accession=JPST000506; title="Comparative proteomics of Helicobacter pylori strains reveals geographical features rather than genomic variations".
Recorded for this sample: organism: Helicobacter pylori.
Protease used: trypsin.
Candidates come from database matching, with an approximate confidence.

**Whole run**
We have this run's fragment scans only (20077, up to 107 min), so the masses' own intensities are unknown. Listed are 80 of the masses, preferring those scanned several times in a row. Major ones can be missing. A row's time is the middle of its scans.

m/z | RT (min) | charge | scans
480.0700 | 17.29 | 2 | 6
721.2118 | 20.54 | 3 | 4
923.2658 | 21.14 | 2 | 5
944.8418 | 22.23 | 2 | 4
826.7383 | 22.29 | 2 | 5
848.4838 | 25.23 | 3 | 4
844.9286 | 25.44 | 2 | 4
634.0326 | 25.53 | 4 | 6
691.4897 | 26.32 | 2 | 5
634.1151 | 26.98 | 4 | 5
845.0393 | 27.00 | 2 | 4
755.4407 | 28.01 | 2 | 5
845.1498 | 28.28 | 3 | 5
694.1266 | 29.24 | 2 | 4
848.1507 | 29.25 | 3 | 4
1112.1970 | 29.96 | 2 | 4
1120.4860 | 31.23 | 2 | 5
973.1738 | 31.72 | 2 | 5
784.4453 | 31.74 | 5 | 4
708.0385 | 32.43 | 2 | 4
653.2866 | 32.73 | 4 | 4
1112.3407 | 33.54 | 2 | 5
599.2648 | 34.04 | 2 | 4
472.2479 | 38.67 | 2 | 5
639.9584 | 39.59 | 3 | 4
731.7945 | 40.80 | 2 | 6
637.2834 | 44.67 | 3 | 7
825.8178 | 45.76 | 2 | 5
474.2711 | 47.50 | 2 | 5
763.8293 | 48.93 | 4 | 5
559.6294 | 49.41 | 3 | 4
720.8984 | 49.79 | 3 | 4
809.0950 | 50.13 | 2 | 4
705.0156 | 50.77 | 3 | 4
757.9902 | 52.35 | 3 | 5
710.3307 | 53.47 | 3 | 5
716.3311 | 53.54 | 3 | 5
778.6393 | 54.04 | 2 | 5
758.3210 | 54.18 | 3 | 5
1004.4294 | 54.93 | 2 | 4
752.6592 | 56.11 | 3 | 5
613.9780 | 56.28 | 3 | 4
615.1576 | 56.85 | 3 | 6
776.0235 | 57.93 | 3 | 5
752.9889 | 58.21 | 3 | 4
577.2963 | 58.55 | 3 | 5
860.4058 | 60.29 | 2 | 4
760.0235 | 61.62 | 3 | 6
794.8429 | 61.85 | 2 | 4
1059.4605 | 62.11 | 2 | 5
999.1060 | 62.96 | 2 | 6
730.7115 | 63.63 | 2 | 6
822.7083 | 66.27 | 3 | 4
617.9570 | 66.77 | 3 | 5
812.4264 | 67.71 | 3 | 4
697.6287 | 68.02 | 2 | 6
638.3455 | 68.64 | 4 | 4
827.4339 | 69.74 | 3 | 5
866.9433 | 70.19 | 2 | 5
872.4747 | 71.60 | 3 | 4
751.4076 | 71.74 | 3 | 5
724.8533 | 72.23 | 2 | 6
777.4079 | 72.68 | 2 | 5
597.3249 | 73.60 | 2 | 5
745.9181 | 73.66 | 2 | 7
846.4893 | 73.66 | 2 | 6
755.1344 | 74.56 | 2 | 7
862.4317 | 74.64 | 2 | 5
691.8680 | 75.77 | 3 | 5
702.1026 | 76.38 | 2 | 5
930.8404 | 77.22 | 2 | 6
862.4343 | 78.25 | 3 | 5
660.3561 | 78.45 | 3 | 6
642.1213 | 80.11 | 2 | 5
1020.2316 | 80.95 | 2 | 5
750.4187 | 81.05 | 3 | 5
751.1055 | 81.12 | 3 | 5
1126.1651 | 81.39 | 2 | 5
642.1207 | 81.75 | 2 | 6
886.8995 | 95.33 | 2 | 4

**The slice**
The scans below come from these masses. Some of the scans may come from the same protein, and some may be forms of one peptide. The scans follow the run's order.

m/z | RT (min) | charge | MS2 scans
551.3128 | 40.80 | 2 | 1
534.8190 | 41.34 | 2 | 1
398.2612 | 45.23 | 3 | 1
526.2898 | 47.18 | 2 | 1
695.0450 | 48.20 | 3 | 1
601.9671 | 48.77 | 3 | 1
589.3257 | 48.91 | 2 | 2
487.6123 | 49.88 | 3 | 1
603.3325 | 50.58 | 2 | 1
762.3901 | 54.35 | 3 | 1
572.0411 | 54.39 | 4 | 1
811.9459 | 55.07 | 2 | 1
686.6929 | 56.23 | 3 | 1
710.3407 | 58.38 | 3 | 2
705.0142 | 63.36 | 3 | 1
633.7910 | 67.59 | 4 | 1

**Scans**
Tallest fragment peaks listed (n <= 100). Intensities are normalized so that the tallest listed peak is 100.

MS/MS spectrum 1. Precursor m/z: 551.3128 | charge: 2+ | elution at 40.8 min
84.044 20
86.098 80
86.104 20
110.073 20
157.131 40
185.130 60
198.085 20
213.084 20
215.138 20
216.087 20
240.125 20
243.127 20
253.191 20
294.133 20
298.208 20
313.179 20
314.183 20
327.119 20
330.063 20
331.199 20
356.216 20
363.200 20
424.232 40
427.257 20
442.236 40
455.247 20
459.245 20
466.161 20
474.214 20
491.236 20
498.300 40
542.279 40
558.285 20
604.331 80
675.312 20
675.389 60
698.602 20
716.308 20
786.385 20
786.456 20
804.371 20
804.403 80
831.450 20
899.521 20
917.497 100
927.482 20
Fragment ions: 604.331 -> y5; 804.403 -> y7; 917.497 -> y8; 459.245 -> y8^2; 185.130 -> b2; 298.208 -> b3; 427.257 -> b4; 498.300 -> b5; 474.214 -> y4-NH3; 786.385 -> y7-H2O; 157.131 -> a2; 84.044 -> imm E-H2O; 86.098 -> imm L/I
Call: ALIEALQSEK [fairly confident]
Source protein: Lipoprotein (EC547_01395, A0AB37V165)

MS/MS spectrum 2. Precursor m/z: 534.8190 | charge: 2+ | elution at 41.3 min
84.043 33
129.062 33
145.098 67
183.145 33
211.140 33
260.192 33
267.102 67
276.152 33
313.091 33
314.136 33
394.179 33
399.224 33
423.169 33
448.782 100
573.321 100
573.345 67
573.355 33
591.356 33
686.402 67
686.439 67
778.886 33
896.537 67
Fragment ions: 260.192 -> y2; 573.321 -> y5; 686.402 -> y6; 896.537 -> y8; 448.782 -> y8^2; 145.098 -> a2; 84.043 -> imm E-H2O
Call: TAPLIPSEIK [fairly confident]
Source protein: DNA-directed RNA polymerase subunit alpha (rpoA, P56001)

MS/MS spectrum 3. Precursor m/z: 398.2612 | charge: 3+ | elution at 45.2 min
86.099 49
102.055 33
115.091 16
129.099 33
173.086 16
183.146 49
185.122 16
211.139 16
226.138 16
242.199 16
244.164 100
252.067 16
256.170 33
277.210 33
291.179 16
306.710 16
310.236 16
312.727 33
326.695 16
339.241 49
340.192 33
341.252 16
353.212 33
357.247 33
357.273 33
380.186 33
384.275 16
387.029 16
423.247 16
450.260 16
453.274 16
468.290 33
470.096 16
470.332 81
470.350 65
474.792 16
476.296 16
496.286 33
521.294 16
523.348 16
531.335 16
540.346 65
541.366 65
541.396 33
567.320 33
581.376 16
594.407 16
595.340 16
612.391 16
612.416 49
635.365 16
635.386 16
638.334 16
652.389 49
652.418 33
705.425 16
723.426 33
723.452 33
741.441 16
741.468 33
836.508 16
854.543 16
Fragment ions: 244.164 -> y2; 357.247 -> y3; 470.332 -> y4; 541.366 -> y5; 612.416 -> y6; 306.710 -> y6^2; 741.441 -> y7; 854.543 -> y8; 476.296 -> y9^2; 540.346 -> y10^2; 339.241 -> b3; 581.376 -> b5; 723.452 -> b7; 836.508 -> b8; 531.335 -> y10-H2O^2; 635.386 -> b6-NH3; 705.425 -> b7-H2O; 353.212 -> b7-H2O^2; 86.099 -> imm L/I; 102.055 -> imm E
Call: IKPLEAALLPK [confident]
Source protein: Lipoprotein (EC547_01395, A0AB37V165)

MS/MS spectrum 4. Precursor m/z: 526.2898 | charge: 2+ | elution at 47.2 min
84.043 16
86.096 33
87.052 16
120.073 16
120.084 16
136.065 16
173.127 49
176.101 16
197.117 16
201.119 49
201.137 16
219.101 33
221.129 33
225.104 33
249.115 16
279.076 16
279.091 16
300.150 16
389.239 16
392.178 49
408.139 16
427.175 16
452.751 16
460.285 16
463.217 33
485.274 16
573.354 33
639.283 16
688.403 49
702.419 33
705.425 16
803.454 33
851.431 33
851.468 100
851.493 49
Fragment ions: 389.239 -> y3; 460.285 -> y4; 573.354 -> y5; 173.127 -> a2; 84.043 -> imm E-H2O; 86.096 -> imm L/I
Call: SIYDIALEK [doubtful]; alternatively YEVSALELK [doubtful]
More than one peptide fits the precursor and some of the fragments.
Source protein: Aspartate ammonia-lyase (aspA, P56149), if the peptide is right

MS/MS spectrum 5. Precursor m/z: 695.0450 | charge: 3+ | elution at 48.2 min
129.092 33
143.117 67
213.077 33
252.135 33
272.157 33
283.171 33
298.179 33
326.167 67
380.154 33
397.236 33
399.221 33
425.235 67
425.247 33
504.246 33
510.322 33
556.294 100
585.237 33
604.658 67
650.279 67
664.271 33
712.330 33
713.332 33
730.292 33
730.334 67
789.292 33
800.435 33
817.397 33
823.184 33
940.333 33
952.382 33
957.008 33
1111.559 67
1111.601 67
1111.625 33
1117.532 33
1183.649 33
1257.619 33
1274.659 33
Fragment ions: 504.246 -> y4; 730.334 -> y6; 1111.559 -> y10; 556.294 -> y10^2; 1274.659 -> y11; 800.435 -> y14^2; 604.658 -> y16^3; 957.008 -> y17^2; 272.157 -> b3; 712.330 -> y6-H2O; 1257.619 -> y11-NH3; 143.117 -> a2
Call: GITPDIVIYPGKVPENENK [fairly confident]
Source protein: PDZ domain-containing protein (F7218_02155, A0A7K1NZ75)

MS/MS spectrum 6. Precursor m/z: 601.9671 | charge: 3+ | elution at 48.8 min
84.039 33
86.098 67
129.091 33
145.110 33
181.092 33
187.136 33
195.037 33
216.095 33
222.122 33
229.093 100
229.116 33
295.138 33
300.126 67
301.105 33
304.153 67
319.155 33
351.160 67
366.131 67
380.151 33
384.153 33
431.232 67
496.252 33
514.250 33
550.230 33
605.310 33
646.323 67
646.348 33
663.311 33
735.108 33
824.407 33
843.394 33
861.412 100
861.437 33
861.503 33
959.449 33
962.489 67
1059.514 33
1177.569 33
Fragment ions: 550.230 -> y4; 663.311 -> y5; 861.412 -> y7; 1177.569 -> y10; 229.093 -> b2; 300.126 -> b3; 843.394 -> y7-H2O; 384.153 -> b4-NH3; 496.252 -> b5-H2O; 86.098 -> imm L/I
Call: NNATILTNTPTLMDER [fairly confident]
Source protein: NADH dehydrogenase (B0X69_08510, A0A4Y4WQZ7)

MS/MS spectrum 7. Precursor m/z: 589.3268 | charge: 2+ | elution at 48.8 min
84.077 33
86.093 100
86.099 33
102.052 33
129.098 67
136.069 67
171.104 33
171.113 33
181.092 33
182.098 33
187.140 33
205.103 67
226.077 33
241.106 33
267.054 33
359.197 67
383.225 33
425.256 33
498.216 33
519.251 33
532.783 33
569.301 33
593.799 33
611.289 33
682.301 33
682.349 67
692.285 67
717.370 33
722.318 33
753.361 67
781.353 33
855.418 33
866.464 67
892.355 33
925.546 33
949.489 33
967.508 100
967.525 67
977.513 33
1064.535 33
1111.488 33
Fragment ions: 498.216 -> y3; 611.289 -> y4; 753.361 -> y6; 866.464 -> y7; 967.508 -> y8; 1064.535 -> y9; 532.783 -> y9^2; 949.489 -> y8-H2O; 86.099 -> imm L/I
Call: IPTLAAIC[Carbamidomethyl]YR [confident]
Source protein: Citrate synthase (gltA, Q9ZN37)

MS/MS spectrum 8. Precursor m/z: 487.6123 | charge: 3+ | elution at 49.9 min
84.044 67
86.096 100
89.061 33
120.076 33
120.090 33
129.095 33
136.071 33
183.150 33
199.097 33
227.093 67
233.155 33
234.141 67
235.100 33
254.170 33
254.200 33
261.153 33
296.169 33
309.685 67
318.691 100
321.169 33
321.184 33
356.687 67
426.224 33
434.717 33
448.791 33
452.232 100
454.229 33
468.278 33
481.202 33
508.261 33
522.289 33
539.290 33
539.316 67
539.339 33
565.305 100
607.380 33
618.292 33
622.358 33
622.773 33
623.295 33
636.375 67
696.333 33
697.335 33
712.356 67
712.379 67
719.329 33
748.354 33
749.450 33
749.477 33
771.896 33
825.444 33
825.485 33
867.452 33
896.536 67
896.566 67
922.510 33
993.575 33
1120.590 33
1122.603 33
Fragment ions: 234.141 -> y2; 565.305 -> y5; 712.379 -> y6; 356.687 -> y6^2; 825.444 -> y7; 922.510 -> y8; 1122.603 -> y10; 468.278 -> b4; 539.316 -> b5; 636.375 -> b6; 318.691 -> b6^2; 749.450 -> b7; 896.536 -> b8; 522.289 -> b5-NH3; 261.153 -> b5-H2O^2; 309.685 -> b6-H2O^2; 84.044 -> imm E-H2O; 86.096 -> imm L/I
Call: LKPEAPIFLMSSK [confident]
Source protein: Hydrogenase/urease maturation factor HypB (hypB, Q9ZKU8)

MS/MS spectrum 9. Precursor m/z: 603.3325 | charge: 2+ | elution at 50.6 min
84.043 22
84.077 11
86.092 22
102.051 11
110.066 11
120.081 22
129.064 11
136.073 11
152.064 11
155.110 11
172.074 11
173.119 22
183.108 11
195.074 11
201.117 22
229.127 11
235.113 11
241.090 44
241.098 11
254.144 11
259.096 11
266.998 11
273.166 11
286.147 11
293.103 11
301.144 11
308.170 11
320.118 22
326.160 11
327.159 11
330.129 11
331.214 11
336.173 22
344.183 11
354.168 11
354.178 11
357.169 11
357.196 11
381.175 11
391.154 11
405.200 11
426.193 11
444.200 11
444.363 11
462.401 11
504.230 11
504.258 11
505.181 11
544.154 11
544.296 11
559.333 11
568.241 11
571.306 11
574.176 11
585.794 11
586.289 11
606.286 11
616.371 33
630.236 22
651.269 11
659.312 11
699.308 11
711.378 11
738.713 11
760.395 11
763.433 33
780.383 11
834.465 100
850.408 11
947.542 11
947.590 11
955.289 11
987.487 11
Fragment ions: 616.371 -> y6; 763.433 -> y7; 834.465 -> y8; 947.542 -> y9; 172.074 -> b2; 241.090 -> b3-H2O; 354.178 -> b4-H2O; 426.193 -> b5-NH3; 120.081 -> imm F
Call: GNSIAFGDIAIK [fairly confident]
Source protein: Large ribosomal subunit protein uL16 (rplP, P56041)

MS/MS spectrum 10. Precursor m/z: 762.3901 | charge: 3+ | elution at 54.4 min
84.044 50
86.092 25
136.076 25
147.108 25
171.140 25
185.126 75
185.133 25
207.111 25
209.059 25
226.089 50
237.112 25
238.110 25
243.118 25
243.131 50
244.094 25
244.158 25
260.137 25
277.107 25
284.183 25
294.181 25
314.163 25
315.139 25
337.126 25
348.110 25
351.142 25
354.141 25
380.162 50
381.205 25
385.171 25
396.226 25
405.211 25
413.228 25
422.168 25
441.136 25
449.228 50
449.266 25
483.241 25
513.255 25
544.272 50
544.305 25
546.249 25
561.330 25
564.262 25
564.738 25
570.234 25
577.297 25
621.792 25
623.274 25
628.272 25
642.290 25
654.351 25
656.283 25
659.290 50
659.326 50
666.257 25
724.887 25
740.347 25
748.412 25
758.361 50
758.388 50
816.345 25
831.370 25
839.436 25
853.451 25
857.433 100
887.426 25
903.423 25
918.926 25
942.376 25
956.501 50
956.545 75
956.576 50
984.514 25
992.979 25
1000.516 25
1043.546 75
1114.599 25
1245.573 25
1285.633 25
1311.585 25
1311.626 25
Fragment ions: 294.181 -> y2; 544.272 -> y4; 857.433 -> y7; 956.501 -> y8; 1285.633 -> y11; 185.126 -> b2; 758.361 -> b8; 577.297 -> y10-H2O^2; 740.347 -> b8-H2O; 84.044 -> imm E-H2O; 136.076 -> imm Y
Call: ALVGQDSSLENQSVVVDYSFK [fairly confident]
Source protein: DNA-directed RNA polymerase subunit alpha (rpoA, P56001)

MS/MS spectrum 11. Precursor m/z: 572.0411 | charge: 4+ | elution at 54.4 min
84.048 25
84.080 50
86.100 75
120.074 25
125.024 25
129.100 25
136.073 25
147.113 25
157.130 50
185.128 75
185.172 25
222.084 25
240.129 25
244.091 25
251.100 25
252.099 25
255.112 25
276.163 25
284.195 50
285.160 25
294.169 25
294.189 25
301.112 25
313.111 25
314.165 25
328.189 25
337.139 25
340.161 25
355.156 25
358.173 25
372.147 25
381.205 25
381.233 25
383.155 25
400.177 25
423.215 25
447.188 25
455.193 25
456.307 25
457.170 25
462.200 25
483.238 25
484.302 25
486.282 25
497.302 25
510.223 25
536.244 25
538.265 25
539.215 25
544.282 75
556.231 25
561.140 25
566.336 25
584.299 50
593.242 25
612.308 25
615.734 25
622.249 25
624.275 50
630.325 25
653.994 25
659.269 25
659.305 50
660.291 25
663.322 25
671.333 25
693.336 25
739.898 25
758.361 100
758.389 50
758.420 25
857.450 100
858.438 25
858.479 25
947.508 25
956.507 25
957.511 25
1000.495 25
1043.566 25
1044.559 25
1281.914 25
The same neutral mass as scan 10, in a different charge state and at about the same time. The peaks in common include that scan's b2, b8, y4, y7 and y8.
Fragment ions: 147.113 -> y1; 544.282 -> y4; 659.305 -> y5; 857.450 -> y7; 956.507 -> y8; 185.128 -> b2; 284.195 -> b3; 584.299 -> b6; 671.333 -> b7; 758.361 -> b8; 1000.495 -> b10; 129.100 -> y1-H2O; 301.112 -> internal-GQD; 84.080 -> imm K-NH3; 136.073 -> imm Y; 957.511 -> y8 M+1
Call: ALVGQDSSLENQSVVVDYSFK [confident]
Source protein: DNA-directed RNA polymerase subunit alpha (rpoA, P56001)

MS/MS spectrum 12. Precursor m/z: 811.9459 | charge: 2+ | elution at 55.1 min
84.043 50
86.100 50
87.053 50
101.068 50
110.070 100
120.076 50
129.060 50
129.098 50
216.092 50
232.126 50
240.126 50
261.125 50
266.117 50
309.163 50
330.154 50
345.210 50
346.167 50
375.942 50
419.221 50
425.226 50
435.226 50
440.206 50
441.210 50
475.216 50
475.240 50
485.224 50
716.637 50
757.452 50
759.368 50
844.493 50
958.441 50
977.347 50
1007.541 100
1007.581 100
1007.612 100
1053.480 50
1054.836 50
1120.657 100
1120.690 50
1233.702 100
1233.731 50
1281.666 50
Fragment ions: 757.452 -> y7; 844.493 -> y8; 1007.541 -> y9; 1120.657 -> y10; 1233.731 -> y11; 84.043 -> imm E-H2O
Call: SSSQLLYSEIIVAGR [fairly confident]
Source protein: Urease H (ureH, Q9S0Q0)

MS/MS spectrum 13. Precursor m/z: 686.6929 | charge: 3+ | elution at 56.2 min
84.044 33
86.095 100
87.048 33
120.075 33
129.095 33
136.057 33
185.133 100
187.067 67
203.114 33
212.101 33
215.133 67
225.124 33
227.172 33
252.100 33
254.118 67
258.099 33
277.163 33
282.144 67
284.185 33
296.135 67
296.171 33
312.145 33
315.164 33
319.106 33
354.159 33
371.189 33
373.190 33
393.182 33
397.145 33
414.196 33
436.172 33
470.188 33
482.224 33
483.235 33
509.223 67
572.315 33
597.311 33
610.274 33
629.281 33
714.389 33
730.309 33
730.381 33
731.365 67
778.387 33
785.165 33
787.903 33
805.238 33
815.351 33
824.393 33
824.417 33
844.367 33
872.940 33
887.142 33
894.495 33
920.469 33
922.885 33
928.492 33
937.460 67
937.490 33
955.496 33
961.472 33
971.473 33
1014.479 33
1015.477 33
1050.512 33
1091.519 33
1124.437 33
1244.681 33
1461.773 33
Fragment ions: 824.417 -> y7; 961.472 -> y8; 731.365 -> y13^2; 787.903 -> y14^2; 872.940 -> y16^2; 937.460 -> y17^2; 371.189 -> b4; 778.387 -> b15^2; 1015.477 -> y9-NH3; 894.495 -> b9-NH3; 84.044 -> imm E-H2O; 86.095 -> imm L/I
Call: AIEGLLSNLDAHSAYLNEK [fairly confident]
Source protein: PDZ domain-containing protein (F7218_02155, A0A7K1NZ75)

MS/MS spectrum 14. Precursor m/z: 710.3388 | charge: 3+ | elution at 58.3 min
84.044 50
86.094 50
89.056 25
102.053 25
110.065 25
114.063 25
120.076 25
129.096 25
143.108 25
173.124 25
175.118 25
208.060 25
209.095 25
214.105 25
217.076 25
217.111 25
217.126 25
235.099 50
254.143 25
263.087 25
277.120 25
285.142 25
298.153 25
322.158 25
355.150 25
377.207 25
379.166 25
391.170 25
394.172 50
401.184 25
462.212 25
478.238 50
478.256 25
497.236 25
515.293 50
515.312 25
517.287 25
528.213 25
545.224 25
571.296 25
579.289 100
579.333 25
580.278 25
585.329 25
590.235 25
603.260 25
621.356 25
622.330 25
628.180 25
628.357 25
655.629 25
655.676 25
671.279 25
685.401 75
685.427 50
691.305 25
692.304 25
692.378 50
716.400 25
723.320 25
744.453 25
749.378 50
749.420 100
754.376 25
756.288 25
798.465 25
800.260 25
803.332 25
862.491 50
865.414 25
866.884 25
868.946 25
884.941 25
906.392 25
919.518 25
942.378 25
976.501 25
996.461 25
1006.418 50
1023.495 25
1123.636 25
Fragment ions: 175.118 -> y1; 322.158 -> y2; 478.238 -> y4; 579.289 -> y5; 692.378 -> y6; 862.491 -> y8; 919.518 -> y9; 691.305 -> b6; 1006.418 -> b9; 515.293 -> y5-CH4SO; 685.401 -> y7-CH4SO; 803.332 -> b7-NH3; 84.044 -> imm E-H2O; 86.094 -> imm L/I
Call: DFQAQTEGEFGGLGITVGM[Oxidation]R [fairly confident]
Source protein: a variant or close relative of PDZ domain-containing protein (F7218_02155, A0A7K1NZ75)

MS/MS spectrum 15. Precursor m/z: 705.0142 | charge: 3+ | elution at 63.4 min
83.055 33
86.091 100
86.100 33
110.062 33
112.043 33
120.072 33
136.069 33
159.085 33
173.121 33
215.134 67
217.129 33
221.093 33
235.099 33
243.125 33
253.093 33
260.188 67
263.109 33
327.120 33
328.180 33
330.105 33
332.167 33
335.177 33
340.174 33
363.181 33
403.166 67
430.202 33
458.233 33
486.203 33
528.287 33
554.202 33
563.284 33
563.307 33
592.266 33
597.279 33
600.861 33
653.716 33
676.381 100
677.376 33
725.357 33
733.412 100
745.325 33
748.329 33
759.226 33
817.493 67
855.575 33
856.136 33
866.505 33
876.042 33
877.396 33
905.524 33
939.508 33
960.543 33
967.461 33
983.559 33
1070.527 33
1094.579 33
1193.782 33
Fragment ions: 363.181 -> y3; 563.307 -> y5; 676.381 -> y6; 733.412 -> y7; 960.543 -> y10; 263.109 -> b2; 877.396 -> b8; 86.100 -> imm L/I
Call: DFQAQTEGEFGGLGITVGMR [fairly confident]
Source protein: a variant or close relative of PDZ domain-containing protein (F7218_02155, A0A7K1NZ75)

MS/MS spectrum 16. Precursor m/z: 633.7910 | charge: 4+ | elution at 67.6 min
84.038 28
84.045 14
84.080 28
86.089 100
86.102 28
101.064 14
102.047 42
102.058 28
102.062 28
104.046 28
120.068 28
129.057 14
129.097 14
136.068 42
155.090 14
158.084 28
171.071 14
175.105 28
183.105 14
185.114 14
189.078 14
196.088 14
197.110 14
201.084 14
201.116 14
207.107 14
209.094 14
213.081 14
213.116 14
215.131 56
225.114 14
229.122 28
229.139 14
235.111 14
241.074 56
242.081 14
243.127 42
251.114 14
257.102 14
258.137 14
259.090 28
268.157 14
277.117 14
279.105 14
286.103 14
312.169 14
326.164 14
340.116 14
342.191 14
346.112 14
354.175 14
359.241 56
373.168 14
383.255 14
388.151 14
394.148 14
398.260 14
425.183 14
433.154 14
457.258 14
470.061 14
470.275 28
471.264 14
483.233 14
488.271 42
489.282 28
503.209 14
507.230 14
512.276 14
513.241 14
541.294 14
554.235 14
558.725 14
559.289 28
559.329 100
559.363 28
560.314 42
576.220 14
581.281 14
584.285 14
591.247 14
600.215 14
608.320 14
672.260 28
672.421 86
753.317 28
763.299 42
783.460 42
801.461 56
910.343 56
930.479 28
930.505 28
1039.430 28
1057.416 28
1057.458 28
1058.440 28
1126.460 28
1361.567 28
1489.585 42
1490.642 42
Fragment ions: 359.241 -> y3; 559.329 -> y5; 672.421 -> y6; 801.461 -> y7; 930.479 -> y8; 394.148 -> b3; 910.343 -> b7; 1057.416 -> b8; 1489.585 -> b12; 470.275 -> y4-H2O; 471.264 -> y4-NH3; 600.215 -> b5-H2O; 763.299 -> b6-H2O; 1126.460 -> b9-H2O; 84.045 -> imm E-H2O
Call: MFDSHYEFSSEELEEIAEIAR [fairly confident]
Source protein: Oxygen-insensitive NADPH nitroreductase (rdxA, A0A6S6PDE9)

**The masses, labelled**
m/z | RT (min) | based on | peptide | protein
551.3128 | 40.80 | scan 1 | ALIEALQSEK | Lipoprotein (A0AB37V165)
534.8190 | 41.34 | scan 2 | TAPLIPSEIK | rpoA
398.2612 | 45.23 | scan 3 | IKPLEAALLPK | Lipoprotein (A0AB37V165)
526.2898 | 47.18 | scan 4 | SIYDIALEK (only a guess) | aspA, if the peptide is right
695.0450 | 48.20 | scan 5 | GITPDIVIYPGKVPENENK | PDZ domain-containing protein (A0A7K1NZ75)
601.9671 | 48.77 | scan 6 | NNATILTNTPTLMDER | NADH dehydrogenase (A0A4Y4WQZ7)
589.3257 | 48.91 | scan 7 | IPTLAAIC[Carbamidomethyl]YR | gltA
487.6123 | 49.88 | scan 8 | LKPEAPIFLMSSK | hypB
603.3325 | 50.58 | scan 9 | GNSIAFGDIAIK | rplP
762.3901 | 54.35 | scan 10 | ALVGQDSSLENQSVVVDYSFK | rpoA
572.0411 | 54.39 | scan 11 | ALVGQDSSLENQSVVVDYSFK | rpoA
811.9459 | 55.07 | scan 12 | SSSQLLYSEIIVAGR | ureH
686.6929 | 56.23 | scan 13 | AIEGLLSNLDAHSAYLNEK | PDZ domain-containing protein (A0A7K1NZ75)
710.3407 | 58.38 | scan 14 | DFQAQTEGEFGGLGITVGM[Oxidation]R | a variant or close relative of PDZ domain-containing protein (A0A7K1NZ75)
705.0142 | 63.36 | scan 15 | DFQAQTEGEFGGLGITVGMR | a variant or close relative of PDZ domain-containing protein (A0A7K1NZ75)
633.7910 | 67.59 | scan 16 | MFDSHYEFSSEELEEIAEIAR | rdxA

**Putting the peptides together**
- Scans 1 and 3: 2 peptides of Lipoprotein (EC547_01395, A0AB37V165). These scans cover residues 184-194 and 245-254 of its 271 residues.
- Scans 2, 10 and 11: 2 peptides of DNA-directed RNA polymerase subunit alpha (rpoA, P56001). These scans cover residues 6-15 and 94-114 of its 344 residues.
- Scans 5, 13, 14 and 15: 3 peptides of PDZ domain-containing protein (F7218_02155, A0A7K1NZ75) or of its close relatives.